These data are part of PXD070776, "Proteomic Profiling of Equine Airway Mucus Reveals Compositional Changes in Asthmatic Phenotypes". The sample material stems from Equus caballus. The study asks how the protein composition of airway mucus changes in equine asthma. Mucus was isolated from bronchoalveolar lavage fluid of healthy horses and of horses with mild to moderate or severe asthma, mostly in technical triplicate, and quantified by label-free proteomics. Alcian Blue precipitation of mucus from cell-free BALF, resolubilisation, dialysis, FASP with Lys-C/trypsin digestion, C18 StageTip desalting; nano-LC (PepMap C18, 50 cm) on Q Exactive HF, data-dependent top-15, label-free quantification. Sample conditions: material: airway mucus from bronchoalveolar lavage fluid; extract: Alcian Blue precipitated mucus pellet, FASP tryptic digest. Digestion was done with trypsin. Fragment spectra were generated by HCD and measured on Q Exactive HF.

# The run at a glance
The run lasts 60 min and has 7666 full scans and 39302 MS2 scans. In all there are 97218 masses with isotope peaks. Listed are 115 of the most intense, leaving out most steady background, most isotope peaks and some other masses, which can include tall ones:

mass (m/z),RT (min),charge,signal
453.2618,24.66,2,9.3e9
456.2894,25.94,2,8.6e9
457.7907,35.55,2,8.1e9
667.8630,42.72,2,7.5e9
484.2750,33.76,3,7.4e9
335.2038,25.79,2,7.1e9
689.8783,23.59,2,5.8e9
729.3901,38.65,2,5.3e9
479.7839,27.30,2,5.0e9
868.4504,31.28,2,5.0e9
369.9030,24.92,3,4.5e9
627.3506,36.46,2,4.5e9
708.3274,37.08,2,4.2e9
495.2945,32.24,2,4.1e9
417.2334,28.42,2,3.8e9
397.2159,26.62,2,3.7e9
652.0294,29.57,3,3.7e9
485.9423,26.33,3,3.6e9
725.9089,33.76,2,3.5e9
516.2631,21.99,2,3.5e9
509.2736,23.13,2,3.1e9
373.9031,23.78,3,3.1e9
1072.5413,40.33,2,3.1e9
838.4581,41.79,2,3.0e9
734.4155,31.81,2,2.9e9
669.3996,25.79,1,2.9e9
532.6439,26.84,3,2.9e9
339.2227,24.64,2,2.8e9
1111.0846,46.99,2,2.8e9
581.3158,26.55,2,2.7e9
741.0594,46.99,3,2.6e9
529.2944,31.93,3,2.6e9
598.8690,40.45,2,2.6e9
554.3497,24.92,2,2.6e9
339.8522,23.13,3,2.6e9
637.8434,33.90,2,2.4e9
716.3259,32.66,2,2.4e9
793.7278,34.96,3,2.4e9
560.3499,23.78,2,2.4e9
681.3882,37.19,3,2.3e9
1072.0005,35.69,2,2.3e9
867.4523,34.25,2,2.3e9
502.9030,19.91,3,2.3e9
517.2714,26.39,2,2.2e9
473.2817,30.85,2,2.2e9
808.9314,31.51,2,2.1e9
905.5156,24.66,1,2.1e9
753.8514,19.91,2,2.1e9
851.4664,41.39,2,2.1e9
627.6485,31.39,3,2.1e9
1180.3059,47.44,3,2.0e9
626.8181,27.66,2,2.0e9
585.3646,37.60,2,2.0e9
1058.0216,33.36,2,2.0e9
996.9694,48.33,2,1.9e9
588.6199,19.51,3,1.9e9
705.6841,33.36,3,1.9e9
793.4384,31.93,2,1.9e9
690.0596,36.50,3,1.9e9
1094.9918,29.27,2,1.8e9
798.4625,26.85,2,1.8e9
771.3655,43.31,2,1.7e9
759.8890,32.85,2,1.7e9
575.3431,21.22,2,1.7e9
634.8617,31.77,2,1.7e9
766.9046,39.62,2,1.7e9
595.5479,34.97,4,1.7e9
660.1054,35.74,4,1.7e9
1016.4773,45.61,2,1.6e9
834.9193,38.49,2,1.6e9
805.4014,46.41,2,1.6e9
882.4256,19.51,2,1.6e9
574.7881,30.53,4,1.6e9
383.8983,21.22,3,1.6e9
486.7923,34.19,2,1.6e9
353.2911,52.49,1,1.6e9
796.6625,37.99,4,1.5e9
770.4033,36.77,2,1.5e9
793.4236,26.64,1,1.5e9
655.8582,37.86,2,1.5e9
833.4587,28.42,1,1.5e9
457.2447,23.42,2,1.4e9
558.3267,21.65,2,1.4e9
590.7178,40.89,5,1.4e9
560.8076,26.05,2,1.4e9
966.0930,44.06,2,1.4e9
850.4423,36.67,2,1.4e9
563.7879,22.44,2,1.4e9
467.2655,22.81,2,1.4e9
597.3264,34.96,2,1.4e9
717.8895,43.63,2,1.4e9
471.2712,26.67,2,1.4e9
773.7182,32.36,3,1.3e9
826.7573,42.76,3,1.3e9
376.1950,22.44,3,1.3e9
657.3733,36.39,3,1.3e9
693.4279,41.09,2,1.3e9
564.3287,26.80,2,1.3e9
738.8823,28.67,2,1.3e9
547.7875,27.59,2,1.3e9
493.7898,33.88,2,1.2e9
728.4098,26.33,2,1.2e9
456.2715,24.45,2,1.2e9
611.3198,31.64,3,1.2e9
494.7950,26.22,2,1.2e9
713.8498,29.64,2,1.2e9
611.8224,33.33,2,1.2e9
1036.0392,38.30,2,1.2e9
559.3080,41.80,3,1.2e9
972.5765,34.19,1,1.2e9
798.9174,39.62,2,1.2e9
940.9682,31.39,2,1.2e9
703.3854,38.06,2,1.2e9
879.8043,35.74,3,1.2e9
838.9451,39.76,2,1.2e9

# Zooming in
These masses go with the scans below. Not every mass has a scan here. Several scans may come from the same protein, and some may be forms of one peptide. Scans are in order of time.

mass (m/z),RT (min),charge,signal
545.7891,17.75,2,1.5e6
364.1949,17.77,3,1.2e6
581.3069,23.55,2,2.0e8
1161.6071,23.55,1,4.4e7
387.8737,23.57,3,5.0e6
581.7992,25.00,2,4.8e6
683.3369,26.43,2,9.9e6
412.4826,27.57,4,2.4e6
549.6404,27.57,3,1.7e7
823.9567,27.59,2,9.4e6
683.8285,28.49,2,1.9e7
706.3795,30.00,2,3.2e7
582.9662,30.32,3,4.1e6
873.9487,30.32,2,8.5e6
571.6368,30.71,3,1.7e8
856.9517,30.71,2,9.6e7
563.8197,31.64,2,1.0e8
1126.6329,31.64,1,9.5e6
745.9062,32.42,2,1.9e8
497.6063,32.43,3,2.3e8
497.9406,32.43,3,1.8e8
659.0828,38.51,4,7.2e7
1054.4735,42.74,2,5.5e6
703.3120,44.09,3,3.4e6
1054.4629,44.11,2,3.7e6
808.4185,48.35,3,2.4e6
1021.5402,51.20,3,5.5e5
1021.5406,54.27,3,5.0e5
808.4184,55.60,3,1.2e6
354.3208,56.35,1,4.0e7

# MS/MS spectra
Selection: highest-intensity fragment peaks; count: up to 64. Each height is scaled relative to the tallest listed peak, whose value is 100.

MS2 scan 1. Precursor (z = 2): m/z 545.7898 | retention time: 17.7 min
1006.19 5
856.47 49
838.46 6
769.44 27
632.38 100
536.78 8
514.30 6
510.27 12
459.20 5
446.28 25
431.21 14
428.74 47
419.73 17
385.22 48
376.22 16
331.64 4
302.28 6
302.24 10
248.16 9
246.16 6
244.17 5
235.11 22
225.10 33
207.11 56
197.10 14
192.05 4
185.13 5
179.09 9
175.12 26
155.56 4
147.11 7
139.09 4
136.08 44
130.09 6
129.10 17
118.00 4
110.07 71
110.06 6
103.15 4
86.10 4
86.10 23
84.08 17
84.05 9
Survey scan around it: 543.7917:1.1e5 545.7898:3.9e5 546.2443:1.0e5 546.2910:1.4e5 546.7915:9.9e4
Peptide candidates:
1. AYSHSVSIAR, 99%
Identified fragments: [(175.12, "y1"), (246.16, "y2"), (446.28, "y4"), (632.38, "y6"), (769.44, "y7"), (385.22, "y7++"), (856.47, "y8"), (428.74, "y8++"), (510.27, "y9++"), (235.11, "b2"), (459.20, "b4"), (376.22, "y7-H2O++"), (838.46, "y8-H2O"), (419.73, "y8-H2O++"), (207.11, "a2"), (431.21, "a4"), (536.78, "prec-H2O++"), (185.13, "int(IA)"), (197.10, "int(SH-CO)"), (225.10, "int(SH)"), (86.10, "immonium L/I"), (110.07, "immonium H"), (136.08, "immonium Y")]

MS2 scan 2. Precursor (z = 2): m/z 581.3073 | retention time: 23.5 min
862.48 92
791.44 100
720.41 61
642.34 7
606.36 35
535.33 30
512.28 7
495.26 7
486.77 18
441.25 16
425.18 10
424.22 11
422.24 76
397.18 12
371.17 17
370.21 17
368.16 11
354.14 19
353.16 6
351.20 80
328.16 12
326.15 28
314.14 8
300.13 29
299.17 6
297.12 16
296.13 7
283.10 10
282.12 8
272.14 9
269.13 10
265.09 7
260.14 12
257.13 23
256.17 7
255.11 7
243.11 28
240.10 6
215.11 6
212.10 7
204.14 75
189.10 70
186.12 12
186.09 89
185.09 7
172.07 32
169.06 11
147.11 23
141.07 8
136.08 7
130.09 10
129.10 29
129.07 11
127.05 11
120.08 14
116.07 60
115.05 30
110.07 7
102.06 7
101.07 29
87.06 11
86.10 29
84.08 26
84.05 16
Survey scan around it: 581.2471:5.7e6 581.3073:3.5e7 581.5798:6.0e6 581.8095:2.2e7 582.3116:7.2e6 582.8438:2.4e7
Peptide candidates:
1. GGGQAANALAFGK, 99%
Identified fragments: [(147.11, "y1"), (204.14, "y2"), (351.20, "y3"), (422.24, "y4"), (535.33, "y5"), (606.36, "y6"), (720.41, "y7"), (791.44, "y8"), (862.48, "y9"), (115.05, "b2"), (172.07, "b3"), (300.13, "b4"), (371.17, "b5"), (129.10, "y1-H2O"), (130.09, "y1-NH3"), (186.12, "y2-H2O"), (282.12, "b4-H2O"), (283.10, "b4-NH3"), (353.16, "b5-H2O"), (354.14, "b5-NH3"), (425.18, "b6-NH3"), (87.06, "a2"), (272.14, "a4"), (186.09, "int(GQ)"), (243.11, "int(GGQ)"), (256.17, "int(ALA)"), (257.13, "int(GQA)"), (299.17, "int(NAL)"), (328.16, "int(GQAA)"), (370.21, "int(ANAL)"), (84.05, "immonium Q-NH3"), (84.08, "immonium K-NH3"), (86.10, "immonium L/I"), (101.07, "immonium Q"), (120.08, "immonium F")]

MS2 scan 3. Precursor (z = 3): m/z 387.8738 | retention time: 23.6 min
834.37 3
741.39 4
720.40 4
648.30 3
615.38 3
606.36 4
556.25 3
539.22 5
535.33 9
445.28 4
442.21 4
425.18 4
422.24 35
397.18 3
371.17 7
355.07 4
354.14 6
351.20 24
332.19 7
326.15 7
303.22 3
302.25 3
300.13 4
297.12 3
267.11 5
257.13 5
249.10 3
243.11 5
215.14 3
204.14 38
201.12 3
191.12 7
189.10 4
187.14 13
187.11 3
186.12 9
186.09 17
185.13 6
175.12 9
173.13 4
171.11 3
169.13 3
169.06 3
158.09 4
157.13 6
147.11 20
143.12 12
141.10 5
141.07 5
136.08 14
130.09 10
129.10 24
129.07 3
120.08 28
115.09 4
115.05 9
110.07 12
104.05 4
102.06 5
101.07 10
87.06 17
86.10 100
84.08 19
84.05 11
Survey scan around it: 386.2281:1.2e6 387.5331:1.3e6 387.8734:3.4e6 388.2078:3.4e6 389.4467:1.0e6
The same neutral mass as scan 2, in a different charge state and at about the same time. Recurring here: that scan's b5, y1, y2, y3, y4, y5, y6 and y7.
Peptide candidates:
1. GGGQAANALAFGK, 99%
Identified fragments: [(147.11, "y1"), (204.14, "y2"), (351.20, "y3"), (422.24, "y4"), (535.33, "y5"), (606.36, "y6"), (720.40, "y7"), (115.05, "b2"), (300.13, "b4"), (371.17, "b5"), (442.21, "b6"), (556.25, "b7"), (129.10, "y1-H2O"), (130.09, "y1-NH3"), (186.12, "y2-H2O"), (187.11, "y2-NH3"), (354.14, "b5-NH3"), (425.18, "b6-NH3"), (539.22, "b7-NH3"), (87.06, "a2"), (157.13, "int(AL-CO)"), (158.09, "int(GQ-CO)"), (185.13, "int(AL)"), (186.09, "int(GQ)"), (243.11, "int(GGQ)"), (257.13, "int(GQA)"), (84.05, "immonium Q-NH3"), (84.08, "immonium K-NH3"), (86.10, "immonium L/I"), (101.07, "immonium Q"), (120.08, "immonium F")]

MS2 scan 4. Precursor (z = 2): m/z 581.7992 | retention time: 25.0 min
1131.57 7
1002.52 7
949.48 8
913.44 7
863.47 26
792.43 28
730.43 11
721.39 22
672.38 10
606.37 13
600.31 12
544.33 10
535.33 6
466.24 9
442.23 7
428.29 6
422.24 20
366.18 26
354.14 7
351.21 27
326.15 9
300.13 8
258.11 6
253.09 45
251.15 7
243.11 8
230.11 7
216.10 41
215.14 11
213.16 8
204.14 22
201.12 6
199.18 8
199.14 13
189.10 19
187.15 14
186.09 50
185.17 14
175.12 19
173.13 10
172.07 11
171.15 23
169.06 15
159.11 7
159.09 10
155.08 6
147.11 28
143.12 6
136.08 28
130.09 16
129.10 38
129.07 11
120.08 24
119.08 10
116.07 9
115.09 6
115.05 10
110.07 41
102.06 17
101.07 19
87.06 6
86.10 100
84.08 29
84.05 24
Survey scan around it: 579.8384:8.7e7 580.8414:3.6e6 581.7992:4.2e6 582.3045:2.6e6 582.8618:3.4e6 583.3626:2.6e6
Against scan 2, the neutral mass is about 0.98 Da heavier. Recurring here: scan 2's b2, b3, y1, y2, y3, y4, y5 and y6. Moved by the same mass: scan 2's y7 to 721.39, y8 to 792.43, y9 to 863.47.
Peptide candidates:
1. GGGQAAN[+0.9840]ALAFGK, 99%
Identified fragments: [(147.11, "y1"), (204.14, "y2"), (351.21, "y3"), (422.24, "y4"), (535.33, "y5"), (606.37, "y6"), (721.39, "y7"), (792.43, "y8"), (863.47, "y9"), (115.05, "b2"), (172.07, "b3"), (129.10, "y1-H2O"), (130.09, "y1-NH3"), (354.14, "b5-NH3"), (87.06, "a2"), (243.11, "int(GGQ)"), (258.11, "int(AAN[+0.9840])"), (84.05, "immonium Q-NH3"), (84.08, "immonium K-NH3"), (86.10, "immonium L/I"), (101.07, "immonium Q"), (120.08, "immonium F")]

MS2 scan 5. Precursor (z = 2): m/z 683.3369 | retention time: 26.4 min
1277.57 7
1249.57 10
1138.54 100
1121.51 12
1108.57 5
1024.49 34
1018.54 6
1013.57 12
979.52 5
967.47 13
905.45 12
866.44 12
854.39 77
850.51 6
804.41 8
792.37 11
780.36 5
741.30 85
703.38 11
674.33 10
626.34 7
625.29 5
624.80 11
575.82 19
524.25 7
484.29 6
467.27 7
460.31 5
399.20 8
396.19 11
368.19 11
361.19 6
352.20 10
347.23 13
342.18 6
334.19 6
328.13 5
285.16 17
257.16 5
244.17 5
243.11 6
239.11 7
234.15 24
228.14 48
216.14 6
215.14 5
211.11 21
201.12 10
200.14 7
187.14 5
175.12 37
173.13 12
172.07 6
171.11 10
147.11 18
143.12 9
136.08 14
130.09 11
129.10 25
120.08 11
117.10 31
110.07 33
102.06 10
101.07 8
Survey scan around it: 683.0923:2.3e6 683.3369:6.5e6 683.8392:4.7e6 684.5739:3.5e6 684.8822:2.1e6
Peptide candidates:
1. VQNGLLGC[+57.0215]YADR, 99%
Identified fragments: [(175.12, "y1"), (361.19, "y3"), (524.25, "y4"), (741.30, "y6"), (854.39, "y7"), (967.47, "y8"), (1024.49, "y9"), (1138.54, "y10"), (228.14, "b2"), (342.18, "b3"), (399.20, "b4"), (1121.51, "y10-NH3"), (1249.57, "y11-NH3"), (624.80, "y11-H2O++"), (625.29, "y11-NH3++"), (211.11, "b2-NH3"), (200.14, "a2"), (674.33, "prec-H2O++"), (143.12, "int(GL-CO)"), (171.11, "int(GL)"), (172.07, "int(NG)"), (243.11, "int(QN)"), (285.16, "int(NGL)"), (101.07, "immonium Q"), (136.08, "immonium Y")]
Likely interfering peptide: ITHYNYLILSK (2+), giving y1 147.11, b2 215.14, y2 234.15, y3 347.23, b3 352.20, y4 460.31, b6 792.37, b7 905.45, y8 1013.57, b8 1018.54

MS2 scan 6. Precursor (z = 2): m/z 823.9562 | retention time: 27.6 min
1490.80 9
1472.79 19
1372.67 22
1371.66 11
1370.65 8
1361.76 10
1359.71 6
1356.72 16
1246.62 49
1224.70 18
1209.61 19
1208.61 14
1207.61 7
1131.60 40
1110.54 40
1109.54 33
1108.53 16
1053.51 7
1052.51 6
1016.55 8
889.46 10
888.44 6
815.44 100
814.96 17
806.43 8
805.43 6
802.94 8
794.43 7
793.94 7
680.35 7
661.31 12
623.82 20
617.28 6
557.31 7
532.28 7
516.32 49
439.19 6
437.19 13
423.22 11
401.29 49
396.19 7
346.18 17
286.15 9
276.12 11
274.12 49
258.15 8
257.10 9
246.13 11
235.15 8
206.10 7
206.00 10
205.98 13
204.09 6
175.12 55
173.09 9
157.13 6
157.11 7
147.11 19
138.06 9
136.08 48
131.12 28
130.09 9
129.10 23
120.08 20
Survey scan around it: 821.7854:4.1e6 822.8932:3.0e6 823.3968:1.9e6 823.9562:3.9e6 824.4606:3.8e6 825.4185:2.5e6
Peptide candidates:
1. REHPGQVLVDDILR, 99%
Identified fragments: [(175.12, "y1"), (401.29, "y3"), (516.32, "y4"), (1224.70, "y11"), (1361.76, "y12"), (1490.80, "y13"), (286.15, "b2"), (423.22, "b3"), (1131.60, "b10"), (1246.62, "b11"), (623.82, "b11++"), (1359.71, "b12"), (680.35, "b12++"), (1472.79, "b13"), (157.11, "y1-H2O"), (814.96, "prec-H2O++"), (815.44, "prec-NH3++")]
Likely interfering peptide: LC[+57.0215]YVGYNIEQEQK (2+), giving y1 147.11, b2 274.12, b3 437.19, y4 532.28, y9 1108.53, y10 1207.61

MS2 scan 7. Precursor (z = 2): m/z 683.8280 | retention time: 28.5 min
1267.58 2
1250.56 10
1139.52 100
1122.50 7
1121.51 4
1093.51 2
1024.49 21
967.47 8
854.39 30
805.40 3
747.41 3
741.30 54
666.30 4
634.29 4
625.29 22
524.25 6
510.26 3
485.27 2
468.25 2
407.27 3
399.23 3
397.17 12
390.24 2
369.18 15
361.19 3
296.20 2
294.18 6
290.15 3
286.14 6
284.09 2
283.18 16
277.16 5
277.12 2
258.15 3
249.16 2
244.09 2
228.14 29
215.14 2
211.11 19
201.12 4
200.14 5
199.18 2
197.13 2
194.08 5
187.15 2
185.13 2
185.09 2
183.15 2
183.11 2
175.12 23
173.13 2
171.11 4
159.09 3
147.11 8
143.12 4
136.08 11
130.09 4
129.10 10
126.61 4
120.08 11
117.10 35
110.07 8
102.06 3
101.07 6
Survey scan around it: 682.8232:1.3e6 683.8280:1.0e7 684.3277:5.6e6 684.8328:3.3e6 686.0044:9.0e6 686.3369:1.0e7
Compared with scan 5, this peptide measures about 0.98 Da heavier. Recurring here: scan 5's b2, y1, y3, y4, y6, y7, y8 and y9. Moved by the same mass: scan 5's y10 to 1139.52.
Peptide candidates:
1. VQN[+0.9840]GLLGC[+57.0215]YADR, 99%
Identified fragments: [(175.12, "y1"), (290.15, "y2"), (361.19, "y3"), (524.25, "y4"), (741.30, "y6"), (854.39, "y7"), (967.47, "y8"), (1024.49, "y9"), (1139.52, "y10"), (1267.58, "y11"), (634.29, "y11++"), (228.14, "b2"), (1121.51, "y10-H2O"), (1122.50, "y10-NH3"), (1250.56, "y11-NH3"), (625.29, "y11-H2O++"), (211.11, "b2-NH3"), (200.14, "a2"), (143.12, "int(GL-CO)"), (171.11, "int(GL)"), (244.09, "int(QN[+0.9840])"), (286.14, "int(N[+0.9840]GL)"), (399.23, "int(N[+0.9840]GLL)"), (101.07, "immonium Q"), (136.08, "immonium Y")]

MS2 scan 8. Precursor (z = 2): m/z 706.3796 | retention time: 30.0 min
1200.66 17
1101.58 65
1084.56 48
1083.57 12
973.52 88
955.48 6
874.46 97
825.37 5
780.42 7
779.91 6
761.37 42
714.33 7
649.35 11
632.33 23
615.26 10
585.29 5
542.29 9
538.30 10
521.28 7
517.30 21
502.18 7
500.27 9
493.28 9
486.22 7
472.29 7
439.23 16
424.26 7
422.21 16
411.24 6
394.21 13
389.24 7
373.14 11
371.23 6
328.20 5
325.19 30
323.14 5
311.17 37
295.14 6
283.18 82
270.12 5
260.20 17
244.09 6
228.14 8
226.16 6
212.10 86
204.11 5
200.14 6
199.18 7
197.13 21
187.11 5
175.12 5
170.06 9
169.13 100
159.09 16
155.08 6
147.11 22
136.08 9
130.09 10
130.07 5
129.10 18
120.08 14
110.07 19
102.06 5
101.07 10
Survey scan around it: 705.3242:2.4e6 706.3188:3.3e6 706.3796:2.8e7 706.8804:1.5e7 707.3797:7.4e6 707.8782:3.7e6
Peptide candidates:
1. GGPVQVLEDQELK, 99%
Identified fragments: [(147.11, "y1"), (260.20, "y2"), (389.24, "y3"), (517.30, "y4"), (632.33, "y5"), (761.37, "y6"), (874.46, "y7"), (973.52, "y8"), (1101.58, "y9"), (1200.66, "y10"), (649.35, "y11++"), (212.10, "b3"), (311.17, "b4"), (439.23, "b5"), (538.30, "b6"), (129.10, "y1-H2O"), (130.09, "y1-NH3"), (371.23, "y3-H2O"), (500.27, "y4-NH3"), (1083.57, "y9-H2O"), (1084.56, "y9-NH3"), (542.29, "y9-H2O++"), (422.21, "b5-NH3"), (521.28, "b6-NH3"), (283.18, "a4"), (411.24, "a5"), (155.08, "int(GP)"), (169.13, "int(PV-CO)"), (197.13, "int(PV)"), (200.14, "int(VQ-CO)"), (228.14, "int(VQ)"), (244.09, "int(DQ)"), (325.19, "int(PVQ)"), (373.14, "int(EDQ)"), (424.26, "int(PVQV)"), (486.22, "int(LEDQ)"), (502.18, "int(EDQE)"), (101.07, "immonium Q"), (102.06, "immonium E")]

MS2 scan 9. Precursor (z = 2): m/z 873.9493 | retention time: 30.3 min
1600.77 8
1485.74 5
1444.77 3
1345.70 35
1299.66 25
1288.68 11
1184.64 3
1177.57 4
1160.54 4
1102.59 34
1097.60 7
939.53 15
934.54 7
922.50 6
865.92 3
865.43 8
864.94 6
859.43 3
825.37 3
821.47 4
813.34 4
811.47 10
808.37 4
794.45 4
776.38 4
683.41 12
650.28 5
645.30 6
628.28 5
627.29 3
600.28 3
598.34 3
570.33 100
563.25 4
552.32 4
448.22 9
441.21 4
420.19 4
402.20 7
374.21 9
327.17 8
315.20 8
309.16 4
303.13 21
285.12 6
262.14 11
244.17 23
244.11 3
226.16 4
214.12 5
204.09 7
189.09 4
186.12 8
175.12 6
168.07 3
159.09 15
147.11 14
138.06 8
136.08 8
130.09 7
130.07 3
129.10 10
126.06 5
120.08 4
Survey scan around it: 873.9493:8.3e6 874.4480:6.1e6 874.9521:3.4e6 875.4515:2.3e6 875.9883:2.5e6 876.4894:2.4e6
Peptide candidates:
1. RIYVTTSLYSDWDK, 90%
Identified fragments: [(147.11, "y1"), (262.14, "y2"), (448.22, "y3"), (563.25, "y4"), (650.28, "y5"), (813.34, "y6"), (821.47, "b7"), (934.54, "b8"), (1097.60, "b9"), (1184.64, "b10"), (1299.66, "b11"), (1485.74, "b12"), (1600.77, "b13"), (129.10, "y1-H2O"), (130.09, "y1-NH3"), (864.94, "prec-H2O++"), (865.43, "prec-NH3++"), (136.08, "immonium Y"), (159.09, "immonium W")]

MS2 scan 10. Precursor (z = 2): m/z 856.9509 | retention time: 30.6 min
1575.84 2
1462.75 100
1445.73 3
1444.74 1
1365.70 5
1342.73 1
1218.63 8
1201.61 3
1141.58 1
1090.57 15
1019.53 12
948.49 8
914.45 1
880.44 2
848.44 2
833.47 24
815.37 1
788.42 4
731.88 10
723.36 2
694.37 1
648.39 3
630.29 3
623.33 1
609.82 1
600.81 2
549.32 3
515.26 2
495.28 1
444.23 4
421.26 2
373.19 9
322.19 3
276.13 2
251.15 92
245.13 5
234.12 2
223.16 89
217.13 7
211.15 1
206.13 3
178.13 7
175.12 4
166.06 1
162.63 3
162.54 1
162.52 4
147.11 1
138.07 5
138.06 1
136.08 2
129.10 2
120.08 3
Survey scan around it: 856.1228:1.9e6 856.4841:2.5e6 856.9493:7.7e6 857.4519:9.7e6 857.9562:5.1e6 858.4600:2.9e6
Peptide candidates:
1. HLPFQAADGQVQVFR, 99%
Identified fragments: [(175.12, "y1"), (322.19, "y2"), (421.26, "y3"), (549.32, "y4"), (648.39, "y5"), (833.47, "y7"), (948.49, "y8"), (1019.53, "y9"), (1090.57, "y10"), (1218.63, "y11"), (609.82, "y11++"), (1365.70, "y12"), (1462.75, "y13"), (731.88, "y13++"), (1575.84, "y14"), (788.42, "y14++"), (251.15, "b2"), (495.28, "b4"), (623.33, "b5"), (694.37, "b6"), (880.44, "b8"), (1201.61, "y11-NH3"), (600.81, "y11-H2O++"), (1444.74, "y13-H2O"), (1445.73, "y13-NH3"), (723.36, "y13-NH3++"), (223.16, "a2"), (848.44, "prec-NH3++"), (211.15, "int(LP)"), (217.13, "int(PF-CO)"), (245.13, "int(PF)"), (373.19, "int(PFQ)"), (444.23, "int(PFQA)"), (515.26, "int(PFQAA)"), (630.29, "int(PFQAAD)"), (120.08, "immonium F")]

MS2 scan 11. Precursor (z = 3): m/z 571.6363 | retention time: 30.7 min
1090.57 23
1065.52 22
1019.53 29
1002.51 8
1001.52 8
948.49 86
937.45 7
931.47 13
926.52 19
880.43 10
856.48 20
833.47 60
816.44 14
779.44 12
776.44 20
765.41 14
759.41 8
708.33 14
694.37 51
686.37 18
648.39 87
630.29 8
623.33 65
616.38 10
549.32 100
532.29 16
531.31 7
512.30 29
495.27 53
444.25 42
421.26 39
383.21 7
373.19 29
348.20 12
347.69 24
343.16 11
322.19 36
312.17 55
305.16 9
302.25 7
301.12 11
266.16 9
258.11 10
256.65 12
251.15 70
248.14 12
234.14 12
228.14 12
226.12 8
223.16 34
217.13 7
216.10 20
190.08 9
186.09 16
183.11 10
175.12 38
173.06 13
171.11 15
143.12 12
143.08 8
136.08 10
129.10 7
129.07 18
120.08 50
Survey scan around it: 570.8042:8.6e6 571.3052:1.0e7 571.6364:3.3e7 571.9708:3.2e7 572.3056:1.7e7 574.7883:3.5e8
Same neutral mass as scan 10, in a different charge state and at about the same time. Recurring here: that scan's y2, y3, y4, y5, y7, y8, y9 and y10.
Peptide candidates:
1. HLPFQAADGQVQVFR, 99%
Identified fragments: [(175.12, "y1"), (322.19, "y2"), (421.26, "y3"), (549.32, "y4"), (648.39, "y5"), (776.44, "y6"), (833.47, "y7"), (948.49, "y8"), (1019.53, "y9"), (1090.57, "y10"), (251.15, "b2"), (495.27, "b4"), (248.14, "b4++"), (623.33, "b5"), (312.17, "b5++"), (694.37, "b6"), (347.69, "b6++"), (765.41, "b7"), (383.21, "b7++"), (880.43, "b8"), (1065.52, "b10"), (305.16, "y2-NH3"), (531.31, "y4-H2O"), (532.29, "y4-NH3"), (759.41, "y6-NH3"), (816.44, "y7-NH3"), (931.47, "y8-NH3"), (1001.52, "y9-H2O"), (1002.51, "y9-NH3"), (223.16, "a2"), (143.08, "int(AA)"), (173.06, "int(DG)"), (186.09, "int(GQ)"), (228.14, "int(QV)"), (258.11, "int(AAD)"), (301.12, "int(DGQ)"), (373.19, "int(PFQ)"), (630.29, "int(PFQAAD)"), (120.08, "immonium F")]

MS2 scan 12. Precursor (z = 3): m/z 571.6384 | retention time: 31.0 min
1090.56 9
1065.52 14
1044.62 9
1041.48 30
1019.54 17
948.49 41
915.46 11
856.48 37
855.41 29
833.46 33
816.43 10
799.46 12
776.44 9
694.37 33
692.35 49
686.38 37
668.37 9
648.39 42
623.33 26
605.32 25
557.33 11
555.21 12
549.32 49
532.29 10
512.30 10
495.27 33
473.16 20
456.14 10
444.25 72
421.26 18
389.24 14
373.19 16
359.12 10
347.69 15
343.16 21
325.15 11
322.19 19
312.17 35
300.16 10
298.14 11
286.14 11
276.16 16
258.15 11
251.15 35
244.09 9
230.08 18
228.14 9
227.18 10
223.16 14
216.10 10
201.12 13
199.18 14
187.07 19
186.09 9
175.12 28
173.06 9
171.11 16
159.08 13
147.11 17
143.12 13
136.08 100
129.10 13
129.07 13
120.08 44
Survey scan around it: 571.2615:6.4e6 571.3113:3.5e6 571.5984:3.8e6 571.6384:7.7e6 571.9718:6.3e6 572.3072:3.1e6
The same neutral mass as scan 10, at another charge and at about the same time. Recurring here: that scan's y2, y3, y4, y5, y7, y8, y9 and y10.
Peptide candidates:
1. HLPFQAADGQVQVFR, 99%
Identified fragments: [(175.12, "y1"), (322.19, "y2"), (421.26, "y3"), (549.32, "y4"), (648.39, "y5"), (776.44, "y6"), (833.46, "y7"), (948.49, "y8"), (1019.54, "y9"), (1090.56, "y10"), (251.15, "b2"), (495.27, "b4"), (623.33, "b5"), (312.17, "b5++"), (694.37, "b6"), (347.69, "b6++"), (1065.52, "b10"), (532.29, "y4-NH3"), (605.32, "b5-H2O"), (223.16, "a2"), (159.08, "int(AD-CO)"), (173.06, "int(DG)"), (186.09, "int(GQ)"), (187.07, "int(AD)"), (228.14, "int(QV)"), (244.09, "int(ADG)"), (373.19, "int(PFQ)"), (120.08, "immonium F")]
Likely interfering peptide: DNENVVGEYSSELEK (3+), giving y1 147.11, b2 230.08, y2 276.16, b3 359.12, y3 389.24, b4 473.16, y6 692.35, y7 855.41, y9 1041.48

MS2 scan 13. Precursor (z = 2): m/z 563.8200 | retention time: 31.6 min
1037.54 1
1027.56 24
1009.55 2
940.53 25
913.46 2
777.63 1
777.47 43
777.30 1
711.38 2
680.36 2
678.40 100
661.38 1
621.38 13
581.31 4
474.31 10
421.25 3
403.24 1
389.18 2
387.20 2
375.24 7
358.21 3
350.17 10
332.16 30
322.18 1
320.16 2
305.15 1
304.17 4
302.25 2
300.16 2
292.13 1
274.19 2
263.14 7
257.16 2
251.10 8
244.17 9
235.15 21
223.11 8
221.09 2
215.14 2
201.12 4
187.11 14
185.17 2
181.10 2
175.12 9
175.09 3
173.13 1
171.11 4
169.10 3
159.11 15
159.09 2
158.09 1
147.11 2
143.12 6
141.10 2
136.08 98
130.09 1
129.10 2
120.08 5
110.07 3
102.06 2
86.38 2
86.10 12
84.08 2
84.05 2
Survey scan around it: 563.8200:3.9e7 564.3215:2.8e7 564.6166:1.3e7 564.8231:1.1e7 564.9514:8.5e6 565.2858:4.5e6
Peptide candidates:
1. VSYVGFVTVR, 99%
Identified fragments: [(175.12, "y1"), (274.19, "y2"), (375.24, "y3"), (474.31, "y4"), (621.38, "y5"), (678.40, "y6"), (777.47, "y7"), (940.53, "y8"), (1027.56, "y9"), (187.11, "b2"), (350.17, "b3"), (158.09, "y1-NH3"), (257.16, "y2-NH3"), (358.21, "y3-NH3"), (661.38, "y6-NH3"), (1009.55, "y9-H2O"), (169.10, "b2-H2O"), (332.16, "b3-H2O"), (159.11, "a2"), (322.18, "a3"), (173.13, "int(VT-CO)"), (201.12, "int(VT)"), (223.11, "int(SY-CO)"), (235.15, "int(YV-CO)"), (251.10, "int(SY)"), (263.14, "int(YV)"), (304.17, "int(VGF)"), (320.16, "int(YVG)"), (403.24, "int(VGFV)"), (120.08, "immonium F"), (136.08, "immonium Y")]

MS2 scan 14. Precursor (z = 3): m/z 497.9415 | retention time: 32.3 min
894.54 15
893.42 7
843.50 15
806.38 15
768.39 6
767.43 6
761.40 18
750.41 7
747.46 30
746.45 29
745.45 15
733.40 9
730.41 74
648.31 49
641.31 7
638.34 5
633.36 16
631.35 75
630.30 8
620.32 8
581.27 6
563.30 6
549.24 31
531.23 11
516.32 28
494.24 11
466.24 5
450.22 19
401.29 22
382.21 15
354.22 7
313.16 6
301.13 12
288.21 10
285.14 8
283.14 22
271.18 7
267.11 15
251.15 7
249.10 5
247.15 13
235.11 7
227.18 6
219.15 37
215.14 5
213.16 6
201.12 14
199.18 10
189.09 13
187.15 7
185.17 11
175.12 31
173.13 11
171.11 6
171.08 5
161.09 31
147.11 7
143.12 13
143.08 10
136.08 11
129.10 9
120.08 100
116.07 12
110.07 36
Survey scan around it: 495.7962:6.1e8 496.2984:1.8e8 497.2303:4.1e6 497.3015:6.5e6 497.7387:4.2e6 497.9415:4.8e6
Peptide candidates:
1. EHPGQVLVDDILR isolated at M+1, 99%
Identified fragments: [(175.12, "y1"), (288.21, "y2"), (401.29, "y3"), (516.32, "y4"), (631.35, "y5"), (730.41, "y6"), (843.50, "y7"), (267.11, "b2"), (549.24, "b5"), (648.31, "b6"), (761.40, "b7"), (271.18, "y2-NH3"), (249.10, "b2-H2O"), (531.23, "b5-H2O"), (620.32, "a6"), (733.40, "a7"), (185.17, "int(VL-CO)"), (199.18, "int(IL-CO)"), (213.16, "int(VL)"), (227.18, "int(IL)"), (283.14, "int(PGQ)"), (382.21, "int(PGQV)"), (110.07, "immonium H")]

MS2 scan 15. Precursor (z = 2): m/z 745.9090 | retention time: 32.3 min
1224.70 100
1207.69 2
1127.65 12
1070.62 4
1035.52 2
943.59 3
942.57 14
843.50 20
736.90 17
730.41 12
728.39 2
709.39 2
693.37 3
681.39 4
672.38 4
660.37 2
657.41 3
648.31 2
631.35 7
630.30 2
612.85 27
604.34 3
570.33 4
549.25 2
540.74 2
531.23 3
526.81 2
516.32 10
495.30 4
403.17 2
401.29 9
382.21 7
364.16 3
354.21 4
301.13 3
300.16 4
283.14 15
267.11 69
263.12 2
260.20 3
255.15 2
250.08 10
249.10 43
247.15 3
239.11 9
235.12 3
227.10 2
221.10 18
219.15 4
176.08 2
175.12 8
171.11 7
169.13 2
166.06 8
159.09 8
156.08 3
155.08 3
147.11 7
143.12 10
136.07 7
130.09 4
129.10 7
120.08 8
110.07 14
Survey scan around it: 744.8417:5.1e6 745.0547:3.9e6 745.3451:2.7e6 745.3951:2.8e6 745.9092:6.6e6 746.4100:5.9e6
Relative to scan 6, the neutral mass is about 156.09 Da lighter. Recurring here: scan 6's y1, y3, y4 and y11.
Peptide candidates:
1. EHPGQVLVDDILR, 99%
Identified fragments: [(175.12, "y1"), (401.29, "y3"), (516.32, "y4"), (631.35, "y5"), (730.41, "y6"), (843.50, "y7"), (942.57, "y8"), (1070.62, "y9"), (1127.65, "y10"), (1224.70, "y11"), (612.85, "y11++"), (681.39, "y12++"), (267.11, "b2"), (364.16, "b3"), (549.25, "b5"), (648.31, "b6"), (526.81, "y9-H2O++"), (604.34, "y11-NH3++"), (672.38, "y12-H2O++"), (249.10, "b2-H2O"), (403.17, "b4-H2O"), (531.23, "b5-H2O"), (630.30, "b6-H2O"), (239.11, "a2"), (736.90, "prec-H2O++"), (155.08, "int(PG)"), (235.12, "int(HP)"), (283.14, "int(PGQ)"), (382.21, "int(PGQV)"), (495.30, "int(PGQVL)"), (110.07, "immonium H")]

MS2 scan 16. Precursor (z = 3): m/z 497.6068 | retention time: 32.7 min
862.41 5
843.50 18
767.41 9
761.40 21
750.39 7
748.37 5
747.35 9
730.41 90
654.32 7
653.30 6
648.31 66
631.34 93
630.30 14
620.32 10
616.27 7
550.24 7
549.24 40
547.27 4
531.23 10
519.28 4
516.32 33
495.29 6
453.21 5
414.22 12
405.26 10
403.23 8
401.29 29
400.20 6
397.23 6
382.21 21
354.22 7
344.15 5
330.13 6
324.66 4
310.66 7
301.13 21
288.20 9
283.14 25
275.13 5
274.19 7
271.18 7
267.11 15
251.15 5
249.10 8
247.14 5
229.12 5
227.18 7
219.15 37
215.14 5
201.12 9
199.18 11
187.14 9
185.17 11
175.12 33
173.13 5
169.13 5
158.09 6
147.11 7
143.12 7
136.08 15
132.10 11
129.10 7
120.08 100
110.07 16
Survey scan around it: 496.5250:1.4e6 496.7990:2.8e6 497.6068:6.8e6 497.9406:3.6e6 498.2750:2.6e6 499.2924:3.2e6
The same neutral mass as scan 15, at another charge and at about the same time. Shared peaks include scan 15's b5, b6, y1, y3, y4, y5, y6 and y7.
Peptide candidates:
1. EHPGQVLVDDILR, 99%
Identified fragments: [(175.12, "y1"), (288.20, "y2"), (401.29, "y3"), (516.32, "y4"), (631.34, "y5"), (730.41, "y6"), (843.50, "y7"), (267.11, "b2"), (549.24, "b5"), (275.13, "b5++"), (648.31, "b6"), (324.66, "b6++"), (761.40, "b7"), (158.09, "y1-NH3"), (271.18, "y2-NH3"), (249.10, "b2-H2O"), (531.23, "b5-H2O"), (630.30, "b6-H2O"), (620.32, "a6"), (199.18, "int(IL-CO)"), (201.12, "int(DI-CO)"), (227.18, "int(IL)"), (229.12, "int(DI)"), (283.14, "int(PGQ)"), (330.13, "int(VDD)"), (344.15, "int(DDI)"), (382.21, "int(PGQV)"), (495.29, "int(PGQVL)"), (110.07, "immonium H")]

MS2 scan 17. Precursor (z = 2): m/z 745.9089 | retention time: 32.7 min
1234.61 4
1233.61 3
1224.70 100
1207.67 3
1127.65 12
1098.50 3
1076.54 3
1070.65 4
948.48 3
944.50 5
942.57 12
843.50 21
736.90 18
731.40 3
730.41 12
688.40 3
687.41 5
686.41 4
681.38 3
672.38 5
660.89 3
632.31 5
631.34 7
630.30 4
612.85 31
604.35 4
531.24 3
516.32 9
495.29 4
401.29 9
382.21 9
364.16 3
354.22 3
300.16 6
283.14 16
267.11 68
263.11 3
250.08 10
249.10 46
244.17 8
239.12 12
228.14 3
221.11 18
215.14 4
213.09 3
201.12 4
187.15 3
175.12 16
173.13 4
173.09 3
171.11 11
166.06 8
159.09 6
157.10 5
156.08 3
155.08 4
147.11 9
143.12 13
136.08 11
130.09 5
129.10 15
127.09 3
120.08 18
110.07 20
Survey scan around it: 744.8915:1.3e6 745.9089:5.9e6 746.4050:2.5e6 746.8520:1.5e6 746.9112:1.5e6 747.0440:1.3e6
The same precursor as scan 15 and at about the same time. Shared peaks include scan 15's y5, y6, y7, y8, y10, y11, y11++ and y12++.
Peptide candidates:
1. EHPGQVLVDDILR, 99%
Identified fragments: [(175.12, "y1"), (401.29, "y3"), (516.32, "y4"), (631.34, "y5"), (730.41, "y6"), (843.50, "y7"), (942.57, "y8"), (1127.65, "y10"), (1224.70, "y11"), (612.85, "y11++"), (681.38, "y12++"), (267.11, "b2"), (364.16, "b3"), (1207.67, "y11-NH3"), (604.35, "y11-NH3++"), (672.38, "y12-H2O++"), (249.10, "b2-H2O"), (531.24, "b5-H2O"), (630.30, "b6-H2O"), (239.12, "a2"), (736.90, "prec-H2O++"), (127.09, "int(PG-CO)"), (155.08, "int(PG)"), (228.14, "int(QV)"), (283.14, "int(PGQ)"), (382.21, "int(PGQV)"), (495.29, "int(PGQVL)"), (110.07, "immonium H")]

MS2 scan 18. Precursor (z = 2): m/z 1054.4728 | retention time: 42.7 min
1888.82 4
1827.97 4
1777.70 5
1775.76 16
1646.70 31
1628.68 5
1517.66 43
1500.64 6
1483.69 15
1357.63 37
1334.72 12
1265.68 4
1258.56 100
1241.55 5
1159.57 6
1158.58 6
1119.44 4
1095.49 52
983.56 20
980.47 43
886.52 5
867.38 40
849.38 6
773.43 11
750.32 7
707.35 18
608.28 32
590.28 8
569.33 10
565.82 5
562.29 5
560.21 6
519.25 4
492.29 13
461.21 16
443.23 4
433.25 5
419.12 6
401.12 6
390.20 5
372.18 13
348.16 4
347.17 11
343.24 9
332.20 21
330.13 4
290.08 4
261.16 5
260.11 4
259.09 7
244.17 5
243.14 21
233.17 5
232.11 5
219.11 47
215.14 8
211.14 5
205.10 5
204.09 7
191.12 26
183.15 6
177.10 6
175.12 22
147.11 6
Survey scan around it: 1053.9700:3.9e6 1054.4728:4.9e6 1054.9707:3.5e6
Peptide candidates:
1. AFLEEC[+57.0215]VYDLC[+57.0215]VFNGDR isolated at M+1, 99%
Identified fragments: [(175.12, "y1"), (347.17, "y3"), (461.21, "y4"), (608.28, "y5"), (707.35, "y6"), (867.38, "y7"), (980.47, "y8"), (1095.49, "y9"), (1258.56, "y10"), (1357.63, "y11"), (1517.66, "y12"), (1775.76, "y14"), (1888.82, "y15"), (219.11, "b2"), (332.20, "b3"), (590.28, "b5"), (750.32, "b6"), (849.38, "b7"), (1500.64, "y12-NH3"), (191.12, "a2"), (562.29, "a5"), (215.14, "int(LE-CO)"), (232.11, "int(C[+57.0215]V-CO)"), (233.17, "int(FL-CO)"), (243.14, "int(LE)"), (259.09, "int(EE)"), (260.11, "int(C[+57.0215]V)"), (261.16, "int(FL)"), (290.08, "int(EC[+57.0215])"), (372.18, "int(LEE)"), (390.20, "int(FLE)"), (401.12, "int(EEC[+57.0215]-H2O)"), (419.12, "int(EEC[+57.0215])"), (519.25, "int(FLEE)")]

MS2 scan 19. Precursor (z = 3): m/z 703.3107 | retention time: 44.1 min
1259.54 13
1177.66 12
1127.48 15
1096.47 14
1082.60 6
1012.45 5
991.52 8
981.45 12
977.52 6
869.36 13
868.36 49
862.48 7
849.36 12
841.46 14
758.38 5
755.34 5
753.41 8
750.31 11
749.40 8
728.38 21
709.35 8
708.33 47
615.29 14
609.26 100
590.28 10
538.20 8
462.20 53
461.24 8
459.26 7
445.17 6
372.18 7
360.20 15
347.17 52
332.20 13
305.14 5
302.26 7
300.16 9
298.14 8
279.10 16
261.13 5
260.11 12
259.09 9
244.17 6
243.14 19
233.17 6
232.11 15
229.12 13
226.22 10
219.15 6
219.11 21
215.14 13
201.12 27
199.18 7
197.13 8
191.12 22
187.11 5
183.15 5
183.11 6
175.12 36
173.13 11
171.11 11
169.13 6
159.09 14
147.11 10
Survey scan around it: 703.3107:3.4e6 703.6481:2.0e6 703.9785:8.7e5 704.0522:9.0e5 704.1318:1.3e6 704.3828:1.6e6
Peptide candidates:
1. AFLEEC[+57.0215]VYDLC[+57.0215]VFN[+0.9840]GDR, 99%
Identified fragments: [(175.12, "y1"), (347.17, "y3"), (462.20, "y4"), (609.26, "y5"), (305.14, "y5++"), (708.33, "y6"), (868.36, "y7"), (981.45, "y8"), (1096.47, "y9"), (1259.54, "y10"), (219.11, "b2"), (332.20, "b3"), (461.24, "b4"), (590.28, "b5"), (750.31, "b6"), (1012.45, "b8"), (1127.48, "b9"), (445.17, "y4-NH3"), (191.12, "a2"), (201.12, "int(DL-CO)"), (215.14, "int(LE-CO)"), (229.12, "int(DL)"), (232.11, "int(C[+57.0215]V-CO)"), (243.14, "int(LE)"), (259.09, "int(EE)"), (260.11, "int(C[+57.0215]V)"), (279.10, "int(YD)"), (372.18, "int(LEE)"), (538.20, "int(C[+57.0215]VYD)")]

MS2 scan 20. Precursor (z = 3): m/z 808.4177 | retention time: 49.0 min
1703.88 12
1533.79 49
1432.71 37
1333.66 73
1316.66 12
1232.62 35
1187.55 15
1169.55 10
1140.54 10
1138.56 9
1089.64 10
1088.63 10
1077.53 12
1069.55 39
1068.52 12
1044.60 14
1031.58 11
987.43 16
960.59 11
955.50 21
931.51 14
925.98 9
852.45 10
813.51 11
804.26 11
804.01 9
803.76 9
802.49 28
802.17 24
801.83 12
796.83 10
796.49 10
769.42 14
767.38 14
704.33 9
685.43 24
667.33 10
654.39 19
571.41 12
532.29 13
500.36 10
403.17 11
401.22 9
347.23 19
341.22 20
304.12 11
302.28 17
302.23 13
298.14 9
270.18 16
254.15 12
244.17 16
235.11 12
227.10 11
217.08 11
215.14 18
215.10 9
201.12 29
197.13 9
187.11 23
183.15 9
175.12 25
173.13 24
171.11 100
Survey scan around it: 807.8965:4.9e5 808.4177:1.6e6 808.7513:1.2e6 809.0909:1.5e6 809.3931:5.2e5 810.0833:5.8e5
Peptide candidates:
1. AVVSTDFGLTVTYNWDAHVTVK, 99%
Identified fragments: [(347.23, "y3"), (654.39, "y6"), (769.42, "y7"), (955.50, "y8"), (1069.55, "y9"), (1232.62, "y10"), (1333.66, "y11"), (667.33, "y11++"), (1432.71, "y12"), (1533.79, "y13"), (767.38, "y13++"), (1703.88, "y15"), (852.45, "y15++"), (925.98, "y16++"), (1077.53, "y19++"), (171.11, "b2"), (270.18, "b3"), (215.14, "y4-NH3++"), (1068.52, "y19-H2O++"), (173.13, "int(TV-CO)"), (187.11, "int(VS)"), (201.12, "int(TV)"), (217.08, "int(TD)"), (304.12, "int(STD)")]

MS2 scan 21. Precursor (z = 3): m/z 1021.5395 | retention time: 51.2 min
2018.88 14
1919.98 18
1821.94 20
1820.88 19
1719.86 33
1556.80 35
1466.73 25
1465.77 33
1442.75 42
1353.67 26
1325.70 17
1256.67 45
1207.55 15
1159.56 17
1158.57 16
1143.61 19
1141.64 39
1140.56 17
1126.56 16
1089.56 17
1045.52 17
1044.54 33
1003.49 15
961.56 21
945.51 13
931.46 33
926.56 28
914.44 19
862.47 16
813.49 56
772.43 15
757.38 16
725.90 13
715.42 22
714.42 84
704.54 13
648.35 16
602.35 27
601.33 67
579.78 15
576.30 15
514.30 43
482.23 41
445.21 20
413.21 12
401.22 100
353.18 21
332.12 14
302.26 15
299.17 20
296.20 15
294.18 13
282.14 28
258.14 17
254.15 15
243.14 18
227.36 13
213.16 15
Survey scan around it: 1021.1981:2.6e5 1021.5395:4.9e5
Peptide candidates:
1. QAVAELDFGLVVTYNWDSQLVLSLPER, 99%
Identified fragments: [(401.22, "y3"), (514.30, "y4"), (601.33, "y5"), (714.42, "y6"), (813.49, "y7"), (926.56, "y8"), (1141.64, "y10"), (1256.67, "y11"), (1442.75, "y12"), (1556.80, "y13"), (1719.86, "y14"), (1919.98, "y16"), (299.17, "b3"), (931.46, "b9"), (1044.54, "b10"), (1143.61, "b11"), (282.14, "b3-NH3"), (353.18, "b4-NH3"), (482.23, "b5-NH3"), (1126.56, "b11-NH3"), (1325.70, "b13-H2O"), (213.16, "int(LV)"), (243.14, "int(EL)")]

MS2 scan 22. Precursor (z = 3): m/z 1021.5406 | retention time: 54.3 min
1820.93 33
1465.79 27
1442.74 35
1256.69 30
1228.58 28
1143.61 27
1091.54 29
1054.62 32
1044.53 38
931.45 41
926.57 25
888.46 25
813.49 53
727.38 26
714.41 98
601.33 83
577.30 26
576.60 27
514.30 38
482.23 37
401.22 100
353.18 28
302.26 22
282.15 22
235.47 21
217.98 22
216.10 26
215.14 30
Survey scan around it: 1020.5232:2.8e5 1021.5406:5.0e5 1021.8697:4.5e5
Same precursor as scan 21, but 3 min later. Recurring here: scan 21's y3, y4, y5, y6, y7, y8, y11 and y12.
Peptide candidates:
1. QAVAELDFGLVVTYNWDSQLVLSLPER, 99%
Identified fragments: [(401.22, "y3"), (514.30, "y4"), (601.33, "y5"), (714.41, "y6"), (813.49, "y7"), (926.57, "y8"), (1054.62, "y9"), (1256.69, "y11"), (1442.74, "y12"), (1820.93, "y15"), (727.38, "b7"), (931.45, "b9"), (1044.53, "b10"), (1143.61, "b11"), (282.15, "b3-NH3"), (353.18, "b4-NH3"), (482.23, "b5-NH3"), (216.10, "int(SQ)")]

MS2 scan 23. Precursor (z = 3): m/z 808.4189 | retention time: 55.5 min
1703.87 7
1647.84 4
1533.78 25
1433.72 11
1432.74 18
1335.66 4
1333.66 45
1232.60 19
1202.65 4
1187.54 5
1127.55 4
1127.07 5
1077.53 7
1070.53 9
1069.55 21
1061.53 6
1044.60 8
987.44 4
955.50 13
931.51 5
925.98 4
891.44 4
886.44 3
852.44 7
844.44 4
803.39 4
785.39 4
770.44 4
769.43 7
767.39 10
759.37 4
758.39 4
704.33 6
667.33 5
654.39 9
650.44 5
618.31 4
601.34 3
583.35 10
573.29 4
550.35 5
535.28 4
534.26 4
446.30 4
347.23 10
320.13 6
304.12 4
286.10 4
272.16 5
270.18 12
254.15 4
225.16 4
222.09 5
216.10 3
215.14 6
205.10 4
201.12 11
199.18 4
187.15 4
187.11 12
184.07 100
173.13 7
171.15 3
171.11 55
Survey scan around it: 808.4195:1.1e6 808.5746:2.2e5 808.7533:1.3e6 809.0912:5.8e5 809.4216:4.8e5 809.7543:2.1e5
The same precursor as scan 20, but 7 min later. Shared peaks include scan 20's y11++, y12, y13, y13++, y15, y15++, y16++ and y19++.
Peptide candidates:
1. AVVSTDFGLTVTYNWDAHVTVK, 99%
Identified fragments: [(347.23, "y3"), (446.30, "y4"), (583.35, "y5"), (654.39, "y6"), (769.43, "y7"), (955.50, "y8"), (1069.55, "y9"), (535.28, "y9++"), (1232.60, "y10"), (1333.66, "y11"), (667.33, "y11++"), (1432.74, "y12"), (1533.78, "y13"), (767.39, "y13++"), (1703.87, "y15"), (852.44, "y15++"), (925.98, "y16++"), (1077.53, "y19++"), (1127.07, "y20++"), (171.11, "b2"), (270.18, "b3"), (573.29, "b6"), (215.14, "y4-NH3++"), (758.39, "y13-H2O++"), (759.37, "b8-H2O"), (173.13, "int(TV-CO)"), (187.11, "int(VS)"), (201.12, "int(TV)"), (205.10, "int(FG)"), (254.15, "int(GLT-H2O)"), (272.16, "int(GLT)"), (286.10, "int(STD-H2O)"), (304.12, "int(STD)"), (320.13, "int(DFG)")]

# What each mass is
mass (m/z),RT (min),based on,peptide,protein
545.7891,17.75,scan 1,AYSHSVSIAR,FCGBP
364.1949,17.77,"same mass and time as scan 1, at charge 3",AYSHSVSIAR,FCGBP
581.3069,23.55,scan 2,GGGQAANALAFGK,FCGBP
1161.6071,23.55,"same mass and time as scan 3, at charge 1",GGGQAANALAFGK,FCGBP
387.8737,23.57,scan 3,GGGQAANALAFGK,FCGBP
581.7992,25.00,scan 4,GGGQAAN[+0.9840]ALAFGK,FCGBP
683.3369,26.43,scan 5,VQNGLLGC[+57.0215]YADR,FCGBP
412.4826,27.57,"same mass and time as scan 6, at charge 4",REHPGQVLVDDILR,FCGBP
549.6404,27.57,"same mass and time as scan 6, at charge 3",REHPGQVLVDDILR,FCGBP
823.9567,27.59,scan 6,REHPGQVLVDDILR,FCGBP
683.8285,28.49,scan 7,VQN[+0.9840]GLLGC[+57.0215]YADR,FCGBP
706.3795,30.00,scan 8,GGPVQVLEDQELK,SELENBP1
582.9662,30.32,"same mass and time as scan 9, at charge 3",RIYVTTSLYSDWDK,SELENBP1
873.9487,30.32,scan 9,RIYVTTSLYSDWDK,SELENBP1
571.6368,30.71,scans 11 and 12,HLPFQAADGQVQVFR,FCGBP
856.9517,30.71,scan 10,HLPFQAADGQVQVFR,FCGBP
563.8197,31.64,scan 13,VSYVGFVTVR,FCGBP
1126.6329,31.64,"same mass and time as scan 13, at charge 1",VSYVGFVTVR,FCGBP
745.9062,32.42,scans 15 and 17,EHPGQVLVDDILR,FCGBP
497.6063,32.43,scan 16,EHPGQVLVDDILR,FCGBP
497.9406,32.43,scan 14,EHPGQVLVDDILR isolated at M+1,FCGBP
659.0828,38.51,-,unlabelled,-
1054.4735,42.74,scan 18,AFLEEC[+57.0215]VYDLC[+57.0215]VFNGDR isolated at M+1,FCGBP
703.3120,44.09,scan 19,AFLEEC[+57.0215]VYDLC[+57.0215]VFN[+0.9840]GDR,FCGBP
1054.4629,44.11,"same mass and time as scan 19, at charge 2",AFLEEC[+57.0215]VYDLC[+57.0215]VFN[+0.9840]GDR,FCGBP
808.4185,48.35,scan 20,AVVSTDFGLTVTYNWDAHVTVK,FCGBP
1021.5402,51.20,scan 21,QAVAELDFGLVVTYNWDSQLVLSLPER,FCGBP
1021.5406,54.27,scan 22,QAVAELDFGLVVTYNWDSQLVLSLPER,FCGBP
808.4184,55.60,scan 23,AVVSTDFGLTVTYNWDAHVTVK,FCGBP
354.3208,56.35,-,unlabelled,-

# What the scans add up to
- Scans 1, 2, 3, 4, 5, 6, 7, 10, 11, 12, 13, 14, 15, 16, 17, 18, 19, 20, 21, 22 and 23: 10 peptides of Fc gamma binding protein (FCGBP, A0A3Q2I7S8). These scans cover residues 228-247, 279-305, 398-414, 552-563, 639-667, 672-693 and 721-733 of its 2702 residues.
- Scans 8 and 9: 2 peptides of Methanethiol oxidase (SELENBP1, F7CI32). These scans cover residues 473-485 and 513-526 of its 632 residues.